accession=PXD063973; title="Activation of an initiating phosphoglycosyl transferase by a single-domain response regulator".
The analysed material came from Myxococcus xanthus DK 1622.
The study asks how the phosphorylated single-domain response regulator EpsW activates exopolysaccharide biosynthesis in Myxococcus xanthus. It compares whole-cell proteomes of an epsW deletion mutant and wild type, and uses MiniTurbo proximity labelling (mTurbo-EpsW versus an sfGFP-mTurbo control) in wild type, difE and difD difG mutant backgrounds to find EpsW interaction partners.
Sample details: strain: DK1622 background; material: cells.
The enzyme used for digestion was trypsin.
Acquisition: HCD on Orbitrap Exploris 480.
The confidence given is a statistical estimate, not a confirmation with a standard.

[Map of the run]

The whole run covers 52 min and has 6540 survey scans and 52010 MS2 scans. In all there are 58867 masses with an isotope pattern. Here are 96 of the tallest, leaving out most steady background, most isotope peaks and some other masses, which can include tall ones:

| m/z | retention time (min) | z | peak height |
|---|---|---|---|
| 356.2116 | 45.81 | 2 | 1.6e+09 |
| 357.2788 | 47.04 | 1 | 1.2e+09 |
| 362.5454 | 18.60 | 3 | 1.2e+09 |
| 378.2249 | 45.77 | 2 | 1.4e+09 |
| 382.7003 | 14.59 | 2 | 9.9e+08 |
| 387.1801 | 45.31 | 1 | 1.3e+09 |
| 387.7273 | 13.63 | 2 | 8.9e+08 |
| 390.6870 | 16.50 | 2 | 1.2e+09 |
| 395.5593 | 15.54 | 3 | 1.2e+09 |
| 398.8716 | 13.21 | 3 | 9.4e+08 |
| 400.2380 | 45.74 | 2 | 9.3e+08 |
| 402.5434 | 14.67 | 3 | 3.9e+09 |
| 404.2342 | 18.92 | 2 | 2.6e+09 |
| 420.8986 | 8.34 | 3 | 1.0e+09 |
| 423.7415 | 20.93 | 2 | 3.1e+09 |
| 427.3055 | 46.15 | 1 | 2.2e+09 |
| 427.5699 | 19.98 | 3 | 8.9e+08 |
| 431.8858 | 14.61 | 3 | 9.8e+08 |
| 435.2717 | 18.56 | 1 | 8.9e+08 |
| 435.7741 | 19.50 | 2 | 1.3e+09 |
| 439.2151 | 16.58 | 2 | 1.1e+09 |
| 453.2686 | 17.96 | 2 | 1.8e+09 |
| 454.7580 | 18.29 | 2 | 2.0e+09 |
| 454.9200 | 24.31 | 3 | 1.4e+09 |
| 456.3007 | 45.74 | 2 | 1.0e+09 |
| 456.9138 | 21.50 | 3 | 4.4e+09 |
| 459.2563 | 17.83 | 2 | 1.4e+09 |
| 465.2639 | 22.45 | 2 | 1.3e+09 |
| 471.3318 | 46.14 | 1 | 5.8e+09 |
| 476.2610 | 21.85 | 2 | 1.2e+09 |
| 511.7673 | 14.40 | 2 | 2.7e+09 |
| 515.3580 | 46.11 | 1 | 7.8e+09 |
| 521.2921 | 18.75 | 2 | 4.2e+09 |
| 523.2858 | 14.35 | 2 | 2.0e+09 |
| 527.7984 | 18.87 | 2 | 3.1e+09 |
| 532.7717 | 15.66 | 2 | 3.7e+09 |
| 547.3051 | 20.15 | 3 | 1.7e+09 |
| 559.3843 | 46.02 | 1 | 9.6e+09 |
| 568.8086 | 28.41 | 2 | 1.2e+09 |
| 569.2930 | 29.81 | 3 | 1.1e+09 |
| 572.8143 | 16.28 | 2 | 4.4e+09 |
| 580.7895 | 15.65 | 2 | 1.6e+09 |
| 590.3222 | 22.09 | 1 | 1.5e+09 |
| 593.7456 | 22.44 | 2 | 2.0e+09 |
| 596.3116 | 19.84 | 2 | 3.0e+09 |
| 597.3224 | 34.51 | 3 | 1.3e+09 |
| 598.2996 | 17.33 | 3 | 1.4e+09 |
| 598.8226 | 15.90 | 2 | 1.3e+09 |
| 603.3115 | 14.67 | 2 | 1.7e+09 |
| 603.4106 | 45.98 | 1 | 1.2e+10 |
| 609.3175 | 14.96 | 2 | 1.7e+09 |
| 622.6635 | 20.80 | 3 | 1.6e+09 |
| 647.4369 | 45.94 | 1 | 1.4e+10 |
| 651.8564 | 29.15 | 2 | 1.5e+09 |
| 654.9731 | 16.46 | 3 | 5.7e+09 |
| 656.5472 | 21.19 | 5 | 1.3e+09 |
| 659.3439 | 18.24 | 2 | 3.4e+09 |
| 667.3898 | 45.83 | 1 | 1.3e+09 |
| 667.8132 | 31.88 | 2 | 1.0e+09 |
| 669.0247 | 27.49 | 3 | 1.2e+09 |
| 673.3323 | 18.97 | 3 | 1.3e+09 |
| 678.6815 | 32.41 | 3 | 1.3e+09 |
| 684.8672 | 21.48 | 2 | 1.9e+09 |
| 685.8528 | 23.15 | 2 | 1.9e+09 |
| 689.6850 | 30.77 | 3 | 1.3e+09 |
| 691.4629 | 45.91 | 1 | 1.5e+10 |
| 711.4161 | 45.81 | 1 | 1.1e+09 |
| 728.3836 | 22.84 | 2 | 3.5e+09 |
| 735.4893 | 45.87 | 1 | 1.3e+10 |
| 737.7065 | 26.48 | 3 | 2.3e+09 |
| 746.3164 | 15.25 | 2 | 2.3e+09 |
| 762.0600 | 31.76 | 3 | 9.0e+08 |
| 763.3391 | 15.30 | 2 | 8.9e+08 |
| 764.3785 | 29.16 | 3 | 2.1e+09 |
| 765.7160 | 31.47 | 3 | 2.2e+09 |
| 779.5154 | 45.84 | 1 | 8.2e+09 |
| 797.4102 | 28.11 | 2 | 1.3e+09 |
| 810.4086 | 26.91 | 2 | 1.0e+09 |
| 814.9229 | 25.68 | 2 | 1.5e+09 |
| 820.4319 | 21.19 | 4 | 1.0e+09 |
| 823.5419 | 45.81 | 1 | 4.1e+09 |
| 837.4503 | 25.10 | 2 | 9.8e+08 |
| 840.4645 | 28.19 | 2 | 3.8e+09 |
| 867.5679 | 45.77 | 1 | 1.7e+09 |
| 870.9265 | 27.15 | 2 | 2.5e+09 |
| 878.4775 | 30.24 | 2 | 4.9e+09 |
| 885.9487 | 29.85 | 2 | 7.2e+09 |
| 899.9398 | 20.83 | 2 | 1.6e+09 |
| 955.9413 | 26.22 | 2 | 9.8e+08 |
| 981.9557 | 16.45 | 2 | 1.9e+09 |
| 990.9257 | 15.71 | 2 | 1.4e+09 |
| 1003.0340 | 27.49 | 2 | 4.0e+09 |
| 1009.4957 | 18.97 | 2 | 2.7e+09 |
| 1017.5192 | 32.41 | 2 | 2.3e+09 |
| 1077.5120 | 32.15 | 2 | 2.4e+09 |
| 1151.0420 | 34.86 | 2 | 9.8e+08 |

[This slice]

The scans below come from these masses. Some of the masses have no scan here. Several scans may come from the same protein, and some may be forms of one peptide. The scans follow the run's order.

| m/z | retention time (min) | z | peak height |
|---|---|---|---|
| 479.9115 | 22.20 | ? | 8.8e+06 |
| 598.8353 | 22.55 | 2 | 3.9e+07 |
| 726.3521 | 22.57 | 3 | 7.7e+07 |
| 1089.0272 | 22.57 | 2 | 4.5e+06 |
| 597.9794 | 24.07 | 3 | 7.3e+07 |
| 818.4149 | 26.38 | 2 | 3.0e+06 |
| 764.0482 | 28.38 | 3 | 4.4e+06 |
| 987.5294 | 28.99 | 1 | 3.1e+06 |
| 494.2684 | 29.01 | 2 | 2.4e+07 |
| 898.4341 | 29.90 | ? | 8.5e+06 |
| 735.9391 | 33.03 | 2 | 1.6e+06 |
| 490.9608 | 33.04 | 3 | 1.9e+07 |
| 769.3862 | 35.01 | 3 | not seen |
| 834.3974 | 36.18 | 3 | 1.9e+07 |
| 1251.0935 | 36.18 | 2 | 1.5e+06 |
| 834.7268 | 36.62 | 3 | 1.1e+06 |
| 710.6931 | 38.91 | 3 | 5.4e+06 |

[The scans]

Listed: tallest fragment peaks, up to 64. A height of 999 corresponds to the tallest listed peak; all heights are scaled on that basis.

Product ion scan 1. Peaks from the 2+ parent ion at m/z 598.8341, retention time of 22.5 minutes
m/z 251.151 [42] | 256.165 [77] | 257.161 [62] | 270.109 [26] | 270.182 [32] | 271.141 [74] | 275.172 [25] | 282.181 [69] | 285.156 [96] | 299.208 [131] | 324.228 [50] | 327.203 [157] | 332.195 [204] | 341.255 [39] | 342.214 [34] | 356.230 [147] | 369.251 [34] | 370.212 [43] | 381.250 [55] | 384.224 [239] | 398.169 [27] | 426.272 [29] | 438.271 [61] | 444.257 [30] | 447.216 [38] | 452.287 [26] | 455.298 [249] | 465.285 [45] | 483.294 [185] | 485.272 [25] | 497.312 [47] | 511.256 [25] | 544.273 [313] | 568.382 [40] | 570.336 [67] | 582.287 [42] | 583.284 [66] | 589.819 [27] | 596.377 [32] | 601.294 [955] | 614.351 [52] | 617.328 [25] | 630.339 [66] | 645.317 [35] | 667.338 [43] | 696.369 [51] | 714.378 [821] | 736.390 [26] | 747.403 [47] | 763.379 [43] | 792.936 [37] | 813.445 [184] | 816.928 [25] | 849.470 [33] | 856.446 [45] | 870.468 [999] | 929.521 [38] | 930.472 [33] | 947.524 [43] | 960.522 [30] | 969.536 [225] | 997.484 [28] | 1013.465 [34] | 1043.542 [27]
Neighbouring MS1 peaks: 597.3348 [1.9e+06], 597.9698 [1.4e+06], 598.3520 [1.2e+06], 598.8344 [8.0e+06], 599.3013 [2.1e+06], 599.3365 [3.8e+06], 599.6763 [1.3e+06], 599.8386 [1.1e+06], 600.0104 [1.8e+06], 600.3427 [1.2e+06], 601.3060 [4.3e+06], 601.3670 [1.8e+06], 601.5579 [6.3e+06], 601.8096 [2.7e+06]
Top candidate: GGIVGVIGPN(+0.98)GAGK
Assignment confidence: secure
Peak assignments:
* 256.165 = internal-VGV
* 257.161 = y3-H2O+
* 270.109 = internal-GPN(+0.98)
* 270.182 = internal-GIV
* 275.172 = y3+
* 299.208 = a4+
* 327.203 = b4+
* 332.195 = y4+
* 356.230 = a5+
* 369.251 = internal-IVGV
* 384.224 = b5+
* 398.169 = internal-PN(+0.98)GAG
* 447.216 = y5+
* 455.298 = a6+
* 465.285 = b6-H2O+
* 483.294 = b6+
* 485.272 = y11++
* 544.273 = y6+
* 568.382 = a7+
* 596.377 = b7+
* 601.294 = y7+
* 714.378 = y8+
* 813.445 = y9+
* 870.468 = y10+
* 969.536 = y11+

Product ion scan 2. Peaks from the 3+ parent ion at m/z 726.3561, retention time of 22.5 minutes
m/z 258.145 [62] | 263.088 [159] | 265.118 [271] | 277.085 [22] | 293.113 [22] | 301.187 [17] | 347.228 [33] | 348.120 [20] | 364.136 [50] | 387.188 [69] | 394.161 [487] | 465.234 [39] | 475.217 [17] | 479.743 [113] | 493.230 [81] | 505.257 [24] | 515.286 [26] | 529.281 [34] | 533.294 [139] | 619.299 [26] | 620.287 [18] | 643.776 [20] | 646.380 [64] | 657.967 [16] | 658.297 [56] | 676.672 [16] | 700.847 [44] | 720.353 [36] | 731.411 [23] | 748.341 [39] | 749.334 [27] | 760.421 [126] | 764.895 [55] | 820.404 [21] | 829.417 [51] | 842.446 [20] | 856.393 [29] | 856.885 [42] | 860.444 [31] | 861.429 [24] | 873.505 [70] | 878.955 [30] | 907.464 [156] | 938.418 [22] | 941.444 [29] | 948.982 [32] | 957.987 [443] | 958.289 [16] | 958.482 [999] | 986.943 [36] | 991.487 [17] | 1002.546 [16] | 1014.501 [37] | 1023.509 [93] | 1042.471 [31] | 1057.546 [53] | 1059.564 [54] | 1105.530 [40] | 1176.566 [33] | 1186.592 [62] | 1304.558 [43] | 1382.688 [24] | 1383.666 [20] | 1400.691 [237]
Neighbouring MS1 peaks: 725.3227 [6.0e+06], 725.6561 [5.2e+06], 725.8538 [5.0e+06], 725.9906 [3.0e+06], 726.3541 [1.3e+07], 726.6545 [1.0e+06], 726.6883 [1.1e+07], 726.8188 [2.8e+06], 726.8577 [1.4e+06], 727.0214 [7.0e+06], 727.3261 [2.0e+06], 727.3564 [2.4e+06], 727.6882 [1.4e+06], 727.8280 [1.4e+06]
Top candidate: MMTGVEKPDEGELNIGETVK
Assignment confidence: secure
Peak assignments:
* 258.145 = y5-H2O++
* 263.088 = b2+
* 347.228 = y3+
* 364.136 = b3+
* 387.188 = internal-TGVE
* 515.286 = y5-H2O+
* 533.294 = y5+
* 643.776 = b12-H2O++
* 646.380 = y6+
* 700.847 = y13++
* 720.353 = p-H2O+++
* 760.421 = y7+
* 764.895 = y14++
* 829.417 = y15++
* 873.505 = y8+
* 878.955 = y16++
* 907.464 = y17++
* 948.982 = y18-H2O++
* 957.987 = y18++
* 958.482 = y18++ isotope
* 1002.546 = y9+
* 1014.501 = y19-H2O++
* 1023.509 = y19++
* 1059.564 = y10+
* 1304.558 = b12+
* 1382.688 = y13-H2O+
* 1383.666 = y13-NH3+
* 1400.691 = y13+

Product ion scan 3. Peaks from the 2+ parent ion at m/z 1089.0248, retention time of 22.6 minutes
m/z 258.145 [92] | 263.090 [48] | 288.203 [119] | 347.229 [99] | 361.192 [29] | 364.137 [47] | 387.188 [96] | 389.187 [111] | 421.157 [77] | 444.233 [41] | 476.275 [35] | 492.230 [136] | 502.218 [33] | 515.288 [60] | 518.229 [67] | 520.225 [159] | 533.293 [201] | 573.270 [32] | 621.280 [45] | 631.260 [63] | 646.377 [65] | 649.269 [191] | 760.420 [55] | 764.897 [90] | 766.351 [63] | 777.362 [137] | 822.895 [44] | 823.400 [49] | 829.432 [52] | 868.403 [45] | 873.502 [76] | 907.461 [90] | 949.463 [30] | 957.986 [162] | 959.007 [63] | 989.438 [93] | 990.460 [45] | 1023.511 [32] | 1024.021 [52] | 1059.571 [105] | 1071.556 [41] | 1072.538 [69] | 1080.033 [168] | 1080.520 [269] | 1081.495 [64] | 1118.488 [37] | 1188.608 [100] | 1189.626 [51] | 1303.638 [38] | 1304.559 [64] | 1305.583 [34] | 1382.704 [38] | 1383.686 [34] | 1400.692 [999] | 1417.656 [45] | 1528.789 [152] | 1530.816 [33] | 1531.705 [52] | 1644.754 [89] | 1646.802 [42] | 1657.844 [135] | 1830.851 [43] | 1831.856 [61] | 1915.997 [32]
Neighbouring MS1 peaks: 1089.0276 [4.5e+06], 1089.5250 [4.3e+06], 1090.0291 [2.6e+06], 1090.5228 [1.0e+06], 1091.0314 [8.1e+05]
Same neutral mass as scan 2, in a different charge state and at about the same time. Shared peaks include scan 2's y8+, y10+, y13+, y14++, y15++, y17++, y18++ and y19++.
Top candidate: MMTGVEKPDEGELNIGETVK
Assignment confidence: secure
Peak assignments:
* 258.145 = internal-EK
* 263.090 = b2+
* 347.229 = y3+
* 364.137 = b3+
* 387.188 = internal-TGVE
* 389.187 = internal-MTGV
* 421.157 = b4+
* 476.275 = y4+
* 492.230 = a5+
* 502.218 = b5-H2O+
* 515.288 = y5-H2O+
* 520.225 = b5+
* 533.293 = y5+
* 631.260 = b6-H2O+
* 646.377 = y6+
* 649.269 = b6+
* 760.420 = y7+
* 764.897 = y14++
* 766.351 = b14++
* 777.362 = b7+
* 822.895 = b15++
* 823.400 = b15++ isotope
* 829.432 = y15++
* 873.502 = y8+
* 907.461 = y17++
* 949.463 = y18-NH3++
* 957.986 = y18++
* 989.438 = b9+
* 1023.511 = y19++
* 1024.021 = y19++ isotope
* 1059.571 = y10+
* 1080.033 = p-H2O++
* 1080.520 = p-NH3++
* 1118.488 = b10+
* 1188.608 = y11+
* 1303.638 = y12+
* 1304.559 = b12+
* 1382.704 = y13-H2O+
* 1383.686 = y13-NH3+
* 1400.692 = y13+
* 1417.656 = b13+
* 1528.789 = y14+
* 1531.705 = b14+
* 1644.754 = b15+
* 1657.844 = y15+
* 1830.851 = b17+
* 1831.856 = b17+ isotope

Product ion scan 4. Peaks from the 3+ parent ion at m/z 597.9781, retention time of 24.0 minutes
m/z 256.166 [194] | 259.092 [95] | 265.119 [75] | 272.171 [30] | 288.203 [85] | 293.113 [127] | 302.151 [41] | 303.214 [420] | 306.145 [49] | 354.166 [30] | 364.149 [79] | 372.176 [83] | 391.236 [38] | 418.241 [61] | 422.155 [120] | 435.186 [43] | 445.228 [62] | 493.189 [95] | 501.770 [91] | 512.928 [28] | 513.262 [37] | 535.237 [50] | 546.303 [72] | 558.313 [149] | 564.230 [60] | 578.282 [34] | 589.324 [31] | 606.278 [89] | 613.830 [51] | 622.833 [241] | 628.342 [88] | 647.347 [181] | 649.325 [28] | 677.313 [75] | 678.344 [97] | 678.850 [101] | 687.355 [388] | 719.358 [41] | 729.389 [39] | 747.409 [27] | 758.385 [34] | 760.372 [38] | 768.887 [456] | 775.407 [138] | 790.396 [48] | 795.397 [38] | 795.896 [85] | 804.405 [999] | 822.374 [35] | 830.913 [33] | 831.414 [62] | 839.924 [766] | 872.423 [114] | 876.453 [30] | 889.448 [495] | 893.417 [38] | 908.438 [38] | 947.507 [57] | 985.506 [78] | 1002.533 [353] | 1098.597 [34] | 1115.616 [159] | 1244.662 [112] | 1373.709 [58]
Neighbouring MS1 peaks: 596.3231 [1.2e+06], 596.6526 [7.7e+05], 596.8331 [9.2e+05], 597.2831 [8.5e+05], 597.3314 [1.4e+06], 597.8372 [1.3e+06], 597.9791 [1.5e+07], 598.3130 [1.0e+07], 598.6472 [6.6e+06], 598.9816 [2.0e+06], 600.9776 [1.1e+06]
Top candidate: IAAYEELLNQTQDKR
Assignment confidence: secure
Peak assignments:
* 256.166 = b3+
* 259.092 = internal-EE
* 265.119 = internal-YE-CO
* 293.113 = internal-YE
* 303.214 = y2+
* 306.145 = internal-AAY
* 354.166 = internal-EEL-H2O
* 364.149 = internal-AYE
* 372.176 = internal-EEL
* 418.241 = y3+
* 422.155 = internal-YEE
* 435.186 = internal-AAYE
* 445.228 = y7++
* 501.770 = y8++
* 512.928 = y12+++
* 513.262 = y12+++ isotope
* 535.237 = internal-YEEL
* 546.303 = y4+
* 558.313 = y9++
* 613.830 = y10-H2O++
* 622.833 = y10++
* 647.347 = y5+
* 677.313 = b6+
* 678.344 = y11-H2O++
* 678.850 = y11-H2O++ isotope
* 687.355 = y11++
* 758.385 = y6-NH3+
* 760.372 = y12-NH3++
* 768.887 = y12++
* 775.407 = y6+
* 790.396 = b7+
* 795.397 = y13-H2O++
* 795.896 = y13-NH3++
* 804.405 = y13++
* 830.913 = y14-H2O++
* 831.414 = y14-NH3++
* 839.924 = y14++
* 872.423 = y7-NH3+
* 889.448 = y7+
* 985.506 = y8-NH3+
* 1002.533 = y8+
* 1098.597 = y9-NH3+
* 1115.616 = y9+
* 1244.662 = y10+
* 1373.709 = y11+

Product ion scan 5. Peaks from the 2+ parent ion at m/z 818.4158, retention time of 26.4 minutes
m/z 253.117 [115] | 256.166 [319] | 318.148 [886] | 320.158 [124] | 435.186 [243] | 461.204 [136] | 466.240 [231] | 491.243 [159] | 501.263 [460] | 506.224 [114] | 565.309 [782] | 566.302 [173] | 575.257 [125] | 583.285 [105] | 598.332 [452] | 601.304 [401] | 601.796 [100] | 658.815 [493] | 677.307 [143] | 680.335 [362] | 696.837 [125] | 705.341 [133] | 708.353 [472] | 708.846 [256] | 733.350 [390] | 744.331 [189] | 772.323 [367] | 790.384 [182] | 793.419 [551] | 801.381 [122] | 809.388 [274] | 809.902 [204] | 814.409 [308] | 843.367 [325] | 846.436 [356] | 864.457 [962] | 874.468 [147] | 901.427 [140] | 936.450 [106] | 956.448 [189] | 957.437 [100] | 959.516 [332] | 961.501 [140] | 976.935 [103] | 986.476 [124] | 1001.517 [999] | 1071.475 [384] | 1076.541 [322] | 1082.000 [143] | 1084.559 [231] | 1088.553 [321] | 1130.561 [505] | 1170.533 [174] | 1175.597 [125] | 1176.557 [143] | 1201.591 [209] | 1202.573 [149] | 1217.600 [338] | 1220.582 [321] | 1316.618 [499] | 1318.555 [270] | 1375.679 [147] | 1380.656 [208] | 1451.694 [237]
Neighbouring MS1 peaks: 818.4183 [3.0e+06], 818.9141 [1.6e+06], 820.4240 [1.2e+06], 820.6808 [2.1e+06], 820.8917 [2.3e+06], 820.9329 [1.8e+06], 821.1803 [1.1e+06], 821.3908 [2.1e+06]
Against scan 4, the neutral mass is about 156.10 Da lighter. The peaks in common include that scan's b3+, b6+ and b7+. Shifted by that mass: that scan's y5+ to 491.243 (y4+ here), y7+ to 733.350 (y6+ here), y8+ to 846.436 (y7+ here), y9+ to 959.516 (y8+ here), y10+ to 1088.553 (y9+ here).
Top candidate: IAAYEELLNQTQDK
Assignment confidence: secure
Peak assignments:
* 256.166 = b3+
* 491.243 = y4+
* 601.304 = y5-H2O+
* 677.307 = b6+
* 733.350 = y6+
* 790.384 = b7+
* 809.902 = p-NH3++
* 846.436 = y7+
* 959.516 = y8+
* 1088.553 = y9+
* 1217.600 = y10+
* 1380.656 = y11+
* 1451.694 = y12+

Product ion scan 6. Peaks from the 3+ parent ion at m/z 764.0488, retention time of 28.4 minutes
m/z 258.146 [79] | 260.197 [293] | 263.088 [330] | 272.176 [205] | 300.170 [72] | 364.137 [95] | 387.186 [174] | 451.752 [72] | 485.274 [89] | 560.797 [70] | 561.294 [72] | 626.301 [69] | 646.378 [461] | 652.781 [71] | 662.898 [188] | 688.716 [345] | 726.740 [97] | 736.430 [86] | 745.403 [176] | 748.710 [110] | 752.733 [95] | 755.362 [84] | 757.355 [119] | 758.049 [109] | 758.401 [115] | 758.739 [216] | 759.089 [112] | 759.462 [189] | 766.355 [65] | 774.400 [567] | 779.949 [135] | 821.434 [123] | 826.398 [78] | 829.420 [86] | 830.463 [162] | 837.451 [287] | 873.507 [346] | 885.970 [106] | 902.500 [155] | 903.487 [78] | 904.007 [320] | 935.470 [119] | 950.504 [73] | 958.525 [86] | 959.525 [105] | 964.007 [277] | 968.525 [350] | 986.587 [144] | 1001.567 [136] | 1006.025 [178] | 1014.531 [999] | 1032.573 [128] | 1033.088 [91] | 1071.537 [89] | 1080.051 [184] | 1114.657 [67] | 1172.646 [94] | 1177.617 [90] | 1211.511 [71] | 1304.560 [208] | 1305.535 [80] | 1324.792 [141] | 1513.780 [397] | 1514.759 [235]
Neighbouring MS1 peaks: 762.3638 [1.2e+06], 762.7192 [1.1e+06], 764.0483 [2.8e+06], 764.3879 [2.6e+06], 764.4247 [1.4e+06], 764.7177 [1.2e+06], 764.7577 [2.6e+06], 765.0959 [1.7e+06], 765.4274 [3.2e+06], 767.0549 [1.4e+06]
Against scan 2, this peptide measures about 113.08 Da heavier. The peaks in common include that scan's b2+, b3+ and b12+. Moved by the same mass: scan 2's y5+ to 646.378 (y6+ here), y6+ to 759.462 (y7+ here), y7+ to 873.507 (y8+ here), y8+ to 986.587 (y9+ here), y10+ to 1172.646 (y11+ here).
Top candidate: MMTGVEKPDEGELNIGETVKL
Assignment confidence: secure
Peak assignments:
* 258.146 = internal-EK
* 260.197 = y2+
* 263.088 = b2+
* 364.137 = b3+
* 387.186 = internal-TGVE
* 646.378 = y6+
* 652.781 = b12++
* 758.049 = p-H2O+++
* 759.462 = y7+
* 821.434 = y15++
* 873.507 = y8+
* 885.970 = y16++
* 964.007 = y18++
* 986.587 = y9+
* 1006.025 = y19-NH3++
* 1014.531 = y19++
* 1071.537 = y20-NH3++
* 1080.051 = y20++
* 1172.646 = y11+
* 1304.560 = b12+
* 1513.780 = y14+

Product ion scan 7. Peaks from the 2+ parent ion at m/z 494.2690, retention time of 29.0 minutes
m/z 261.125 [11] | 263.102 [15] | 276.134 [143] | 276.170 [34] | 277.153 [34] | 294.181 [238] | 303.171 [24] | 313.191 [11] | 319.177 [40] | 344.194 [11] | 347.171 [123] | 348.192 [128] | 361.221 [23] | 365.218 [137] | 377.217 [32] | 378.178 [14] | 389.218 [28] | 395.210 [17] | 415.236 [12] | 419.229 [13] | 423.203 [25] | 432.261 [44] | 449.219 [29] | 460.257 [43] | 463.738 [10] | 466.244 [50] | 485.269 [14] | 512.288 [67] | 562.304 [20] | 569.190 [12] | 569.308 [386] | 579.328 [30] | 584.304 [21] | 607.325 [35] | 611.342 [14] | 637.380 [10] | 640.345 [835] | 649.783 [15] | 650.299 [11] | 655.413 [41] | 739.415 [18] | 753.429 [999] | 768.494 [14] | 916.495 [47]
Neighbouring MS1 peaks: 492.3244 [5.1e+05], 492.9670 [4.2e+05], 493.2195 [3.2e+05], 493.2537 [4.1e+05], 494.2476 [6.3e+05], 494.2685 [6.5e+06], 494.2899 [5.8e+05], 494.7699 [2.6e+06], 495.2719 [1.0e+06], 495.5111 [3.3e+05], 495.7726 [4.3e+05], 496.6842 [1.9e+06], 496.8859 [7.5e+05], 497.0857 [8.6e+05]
Top candidate: AYLAGFAFK
Assignment confidence: secure
Peak assignments:
* 276.134 = internal-AGF
* 276.170 = y2-H2O+
* 277.153 = y2-NH3+
* 294.181 = y2+
* 347.171 = internal-AGFA
* 348.192 = b3+
* 365.218 = y3+
* 377.217 = y7++
* 389.218 = internal-LAGF
* 419.229 = b4+
* 423.203 = internal-GFAF
* 512.288 = y4+
* 569.308 = y5+
* 640.345 = y6+
* 753.429 = y7+
* 916.495 = y8+

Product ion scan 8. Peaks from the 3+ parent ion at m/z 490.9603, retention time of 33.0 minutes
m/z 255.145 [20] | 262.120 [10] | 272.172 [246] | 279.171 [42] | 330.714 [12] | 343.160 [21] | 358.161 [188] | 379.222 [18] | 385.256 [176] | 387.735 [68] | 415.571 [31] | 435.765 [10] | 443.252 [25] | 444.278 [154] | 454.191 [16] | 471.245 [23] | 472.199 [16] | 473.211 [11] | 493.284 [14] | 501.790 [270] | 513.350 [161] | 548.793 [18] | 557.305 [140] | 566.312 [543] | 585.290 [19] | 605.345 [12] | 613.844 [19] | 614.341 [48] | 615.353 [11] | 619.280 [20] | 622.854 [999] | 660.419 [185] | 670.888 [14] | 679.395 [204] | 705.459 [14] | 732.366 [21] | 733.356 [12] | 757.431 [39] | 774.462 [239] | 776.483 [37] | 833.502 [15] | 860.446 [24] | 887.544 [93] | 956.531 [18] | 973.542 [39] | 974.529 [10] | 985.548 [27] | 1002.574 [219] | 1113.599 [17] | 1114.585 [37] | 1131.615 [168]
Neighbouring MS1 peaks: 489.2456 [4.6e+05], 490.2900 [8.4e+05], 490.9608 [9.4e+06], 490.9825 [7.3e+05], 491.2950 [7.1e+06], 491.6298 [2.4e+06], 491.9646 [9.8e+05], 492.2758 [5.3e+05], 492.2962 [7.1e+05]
Top candidate: LLIEDLNFKLPR
Assignment confidence: secure
Peak assignments:
* 255.145 = y2-NH3+
* 262.120 = internal-NF
* 272.172 = y2+
* 330.714 = y5++
* 343.160 = internal-DLN
* 358.161 = internal-IED
* 379.222 = y6-NH3++
* 385.256 = y3+
* 387.735 = y6++
* 415.571 = y10+++
* 435.765 = y7-NH3++
* 444.278 = y7++
* 471.245 = internal-LIED
* 501.790 = y8++
* 513.350 = y4+
* 557.305 = y9-H2O++
* 566.312 = y9++
* 613.844 = y10-H2O++
* 614.341 = y10-NH3++
* 622.854 = y10++
* 660.419 = y5+
* 670.888 = y11-NH3++
* 679.395 = y11++
* 757.431 = y6-NH3+
* 774.462 = y6+
* 887.544 = y7+
* 985.548 = y8-NH3+
* 1002.574 = y8+
* 1113.599 = y9-H2O+
* 1114.585 = y9-NH3+
* 1131.615 = y9+

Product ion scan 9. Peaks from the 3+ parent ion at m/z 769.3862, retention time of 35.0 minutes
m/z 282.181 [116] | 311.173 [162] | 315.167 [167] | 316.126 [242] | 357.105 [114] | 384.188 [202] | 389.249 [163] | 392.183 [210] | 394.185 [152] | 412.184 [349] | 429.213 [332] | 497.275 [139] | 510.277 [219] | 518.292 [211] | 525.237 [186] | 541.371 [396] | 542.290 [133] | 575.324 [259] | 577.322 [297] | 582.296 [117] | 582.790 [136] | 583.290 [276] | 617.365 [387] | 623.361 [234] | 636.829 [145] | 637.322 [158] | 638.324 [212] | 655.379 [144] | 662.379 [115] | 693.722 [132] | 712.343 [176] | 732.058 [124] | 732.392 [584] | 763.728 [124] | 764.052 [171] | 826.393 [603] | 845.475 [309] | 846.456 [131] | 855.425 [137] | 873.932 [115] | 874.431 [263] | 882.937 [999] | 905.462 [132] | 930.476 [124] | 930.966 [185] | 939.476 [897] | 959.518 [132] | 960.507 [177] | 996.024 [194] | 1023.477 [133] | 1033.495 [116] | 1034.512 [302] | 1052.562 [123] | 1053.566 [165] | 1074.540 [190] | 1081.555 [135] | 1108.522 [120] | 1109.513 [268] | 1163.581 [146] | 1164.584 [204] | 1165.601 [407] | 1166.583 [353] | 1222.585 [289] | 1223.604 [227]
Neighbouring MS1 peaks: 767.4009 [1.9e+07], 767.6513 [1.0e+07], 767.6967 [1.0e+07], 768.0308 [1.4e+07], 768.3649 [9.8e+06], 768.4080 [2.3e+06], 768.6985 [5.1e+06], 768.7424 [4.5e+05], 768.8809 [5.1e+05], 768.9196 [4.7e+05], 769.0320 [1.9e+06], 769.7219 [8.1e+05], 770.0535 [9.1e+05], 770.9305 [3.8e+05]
Top candidate: SGGNLLLLDEPTNDLDVETLR, carrying a sodium ion in place of a proton (+21.982 Da) at an undetermined site
Assignment confidence: probable
Peak assignments:
* 316.126 = b4+
* 389.249 = y3+
* 412.184 = b5-NH3+
* 429.213 = b5+
* 518.292 = y4+
* 542.290 = b6+
* 617.365 = y5+
* 636.829 = y11++
* 655.379 = b7+
* 712.343 = y12++
* 732.392 = y6+
* 826.393 = y14++
* 845.475 = y7+
* 873.932 = y15-H2O++
* 874.431 = y15-NH3++
* 882.937 = y15++
* 930.476 = y16-H2O++
* 930.966 = y16-NH3++
* 939.476 = y16++
* 960.507 = y8+
* 996.024 = y17++
* 1034.512 = b10+
* 1074.540 = y9+
* 1081.555 = y19++

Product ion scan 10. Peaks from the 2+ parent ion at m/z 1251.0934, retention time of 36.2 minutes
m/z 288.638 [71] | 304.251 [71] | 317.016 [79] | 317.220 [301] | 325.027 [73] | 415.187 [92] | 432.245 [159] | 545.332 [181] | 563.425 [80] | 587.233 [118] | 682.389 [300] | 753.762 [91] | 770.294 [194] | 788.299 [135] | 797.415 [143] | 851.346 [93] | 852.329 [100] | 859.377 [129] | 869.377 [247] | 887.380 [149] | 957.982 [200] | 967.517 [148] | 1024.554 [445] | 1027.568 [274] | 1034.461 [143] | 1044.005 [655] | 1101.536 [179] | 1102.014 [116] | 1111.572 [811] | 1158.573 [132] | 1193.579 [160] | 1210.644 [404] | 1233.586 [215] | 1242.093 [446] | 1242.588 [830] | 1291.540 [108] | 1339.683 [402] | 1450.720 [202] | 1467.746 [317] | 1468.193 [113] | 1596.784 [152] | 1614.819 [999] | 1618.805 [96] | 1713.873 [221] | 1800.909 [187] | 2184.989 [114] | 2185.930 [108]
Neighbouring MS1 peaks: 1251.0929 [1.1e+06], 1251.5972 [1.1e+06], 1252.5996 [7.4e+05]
Top candidate: DALDGDNSVFQEVSGGLDHLDLGK
Assignment confidence: secure
Peak assignments:
* 317.220 = y3+
* 415.187 = b4+
* 432.245 = y4+
* 545.332 = y5+
* 587.233 = b6+
* 682.389 = y6+
* 770.294 = b8-H2O+
* 788.299 = b8+
* 797.415 = y7+
* 859.377 = a9+
* 869.377 = b9-H2O+
* 887.380 = b9+
* 957.982 = y18++
* 967.517 = y9+
* 1024.554 = y10+
* 1034.461 = b10+
* 1044.005 = y20++
* 1101.536 = y21++
* 1111.572 = y11+
* 1193.579 = y23++
* 1210.644 = y12+
* 1242.093 = p-H2O++
* 1242.588 = p-NH3++
* 1291.540 = b12+
* 1339.683 = y13+
* 1450.720 = y14-NH3+
* 1467.746 = y14+
* 1596.784 = y15-H2O+
* 1614.819 = y15+
* 1713.873 = y16+
* 1800.909 = y17+
* 2184.989 = b21+

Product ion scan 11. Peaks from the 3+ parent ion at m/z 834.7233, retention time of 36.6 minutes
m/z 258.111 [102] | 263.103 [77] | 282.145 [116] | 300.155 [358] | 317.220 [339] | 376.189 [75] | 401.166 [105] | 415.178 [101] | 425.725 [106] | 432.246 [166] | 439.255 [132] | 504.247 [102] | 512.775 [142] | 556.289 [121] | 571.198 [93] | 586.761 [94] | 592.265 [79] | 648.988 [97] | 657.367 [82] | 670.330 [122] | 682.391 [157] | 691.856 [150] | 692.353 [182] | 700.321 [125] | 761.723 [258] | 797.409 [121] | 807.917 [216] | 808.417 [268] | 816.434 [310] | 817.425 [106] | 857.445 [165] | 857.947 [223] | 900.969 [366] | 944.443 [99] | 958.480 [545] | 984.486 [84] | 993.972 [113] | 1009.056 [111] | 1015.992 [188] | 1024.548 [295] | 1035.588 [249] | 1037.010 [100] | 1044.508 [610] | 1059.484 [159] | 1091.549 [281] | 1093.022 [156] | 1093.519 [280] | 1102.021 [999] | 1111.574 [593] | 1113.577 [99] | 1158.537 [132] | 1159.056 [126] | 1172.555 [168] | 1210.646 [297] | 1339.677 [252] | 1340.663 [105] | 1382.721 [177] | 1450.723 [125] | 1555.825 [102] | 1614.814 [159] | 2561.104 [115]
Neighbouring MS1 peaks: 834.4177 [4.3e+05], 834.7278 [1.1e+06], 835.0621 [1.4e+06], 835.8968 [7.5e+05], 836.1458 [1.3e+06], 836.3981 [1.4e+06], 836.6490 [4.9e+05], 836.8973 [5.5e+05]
Against scan 10, the neutral mass is about 0.98 Da heavier. Recurring here: scan 10's y4+, y6+, y7+, y10+, y11+, y12+, y13+ and y15+. Shifted by that mass, divided by the ion's charge: scan 10's y18++ to 958.480, y20++ to 1044.508, y21++ to 1102.021.
Top candidate: DALDGDN(+0.98)SVFQEVSGGLDHLDLGK
Assignment confidence: secure
Peak assignments:
* 258.111 = internal-QE
* 282.145 = b3-H2O+
* 300.155 = b3+
* 317.220 = y3+
* 401.166 = internal-LDGD
* 415.178 = b4+
* 432.246 = y4+
* 504.247 = internal-VFQE
* 512.775 = y10++
* 556.289 = y11++
* 682.391 = y6+
* 797.409 = y7+
* 807.917 = y15++
* 808.417 = y15++ isotope
* 857.445 = y16++
* 857.947 = y16++ isotope
* 900.969 = y17++
* 958.480 = y18++
* 1015.992 = y19++
* 1024.548 = y10+
* 1044.508 = y20++
* 1093.022 = y21-H2O++
* 1093.519 = y21-NH3++
* 1102.021 = y21++
* 1111.574 = y11+
* 1158.537 = y22++
* 1210.646 = y12+
* 1339.677 = y13+
* 1450.723 = y14-NH3+
* 1614.814 = y15+

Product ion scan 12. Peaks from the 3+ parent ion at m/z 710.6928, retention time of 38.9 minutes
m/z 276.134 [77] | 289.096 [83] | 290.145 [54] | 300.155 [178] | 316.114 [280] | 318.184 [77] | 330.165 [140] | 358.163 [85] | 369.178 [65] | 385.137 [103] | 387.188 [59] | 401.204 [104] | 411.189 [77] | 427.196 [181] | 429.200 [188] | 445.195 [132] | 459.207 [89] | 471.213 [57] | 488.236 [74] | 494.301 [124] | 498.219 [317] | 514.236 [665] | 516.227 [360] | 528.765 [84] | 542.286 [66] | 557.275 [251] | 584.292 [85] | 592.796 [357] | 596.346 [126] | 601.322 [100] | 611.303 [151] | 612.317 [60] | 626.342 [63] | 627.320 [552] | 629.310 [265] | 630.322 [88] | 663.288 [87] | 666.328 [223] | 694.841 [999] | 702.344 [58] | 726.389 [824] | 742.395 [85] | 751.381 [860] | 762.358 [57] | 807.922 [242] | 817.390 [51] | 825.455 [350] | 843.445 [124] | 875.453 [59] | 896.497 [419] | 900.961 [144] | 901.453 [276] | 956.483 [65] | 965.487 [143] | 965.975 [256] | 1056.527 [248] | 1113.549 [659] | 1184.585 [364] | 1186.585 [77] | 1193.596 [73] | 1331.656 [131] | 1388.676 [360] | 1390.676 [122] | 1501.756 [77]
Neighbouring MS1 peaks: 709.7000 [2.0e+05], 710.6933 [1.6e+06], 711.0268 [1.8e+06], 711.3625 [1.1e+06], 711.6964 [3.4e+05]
Top candidate: SLEDALLGFAGC(+57.02)AVVISHDR
Assignment confidence: secure
Peak assignments:
* 276.134 = internal-GFA
* 289.096 = internal-AGC(+57.02)
* 290.145 = y2+
* 300.155 = internal-DAL
* 316.114 = internal-EDA
* 330.165 = b3+
* 358.163 = internal-LED
* 429.200 = internal-LEDA
* 445.195 = b4+
* 488.236 = a5+
* 498.219 = b5-H2O+
* 514.236 = y4+
* 516.227 = b5+
* 528.765 = y9++
* 557.275 = y10++
* 592.796 = y11++
* 601.322 = a6+
* 611.303 = b6-H2O+
* 627.320 = y5+
* 629.310 = b6+
* 666.328 = y12++
* 694.841 = y13++
* 726.389 = y6+
* 742.395 = b7+
* 751.381 = y14++
* 807.922 = y15++
* 825.455 = y7+
* 843.445 = y16++
* 896.497 = y8+
* 900.961 = y17++
* 956.483 = y18-H2O++
* 965.487 = y18++
* 1056.527 = y9+
* 1113.549 = y10+
* 1184.585 = y11+
* 1331.656 = y12+
* 1388.676 = y13+
* 1501.756 = y14+

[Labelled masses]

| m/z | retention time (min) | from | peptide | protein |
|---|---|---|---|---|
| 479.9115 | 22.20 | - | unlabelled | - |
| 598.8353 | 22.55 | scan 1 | GGIVGVIGPN(+0.98)GAGK | mac1 |
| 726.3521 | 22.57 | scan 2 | MMTGVEKPDEGELNIGETVK | mac1 |
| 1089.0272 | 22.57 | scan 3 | MMTGVEKPDEGELNIGETVK | mac1 |
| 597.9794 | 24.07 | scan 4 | IAAYEELLNQTQDKR | mac1 |
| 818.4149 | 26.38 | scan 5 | IAAYEELLNQTQDK | mac1 |
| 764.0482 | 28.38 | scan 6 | MMTGVEKPDEGELNIGETVKL | mac1 |
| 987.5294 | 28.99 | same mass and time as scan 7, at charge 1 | AYLAGFAFK | mac1 |
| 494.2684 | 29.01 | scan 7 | AYLAGFAFK | mac1 |
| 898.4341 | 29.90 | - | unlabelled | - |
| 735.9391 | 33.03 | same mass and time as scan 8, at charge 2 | LLIEDLNFKLPR | mac1 |
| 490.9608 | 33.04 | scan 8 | LLIEDLNFKLPR | mac1 |
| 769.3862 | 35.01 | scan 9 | SGGNLLLLDEPTNDLDVETLR, carrying a sodium ion in place of a proton (+21.982 Da) at an undetermined site | mac1 |
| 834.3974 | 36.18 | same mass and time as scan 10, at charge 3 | DALDGDNSVFQEVSGGLDHLDLGK | mac1 |
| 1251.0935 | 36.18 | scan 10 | DALDGDNSVFQEVSGGLDHLDLGK | mac1 |
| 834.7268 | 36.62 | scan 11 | DALDGDN(+0.98)SVFQEVSGGLDHLDLGK | mac1 |
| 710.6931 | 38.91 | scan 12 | SLEDALLGFAGC(+57.02)AVVISHDR | mac1 |

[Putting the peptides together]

- Scans 1, 2, 3, 4, 5, 6, 7, 8, 9, 10, 11 and 12: 10 peptides of Energy-dependent translational throttle protein EttA (mac1, Q1DEU5). These scans cover residues 293-307, 339-364, 370-390, 398-421, 429-437 and 464-504 of its 559 residues.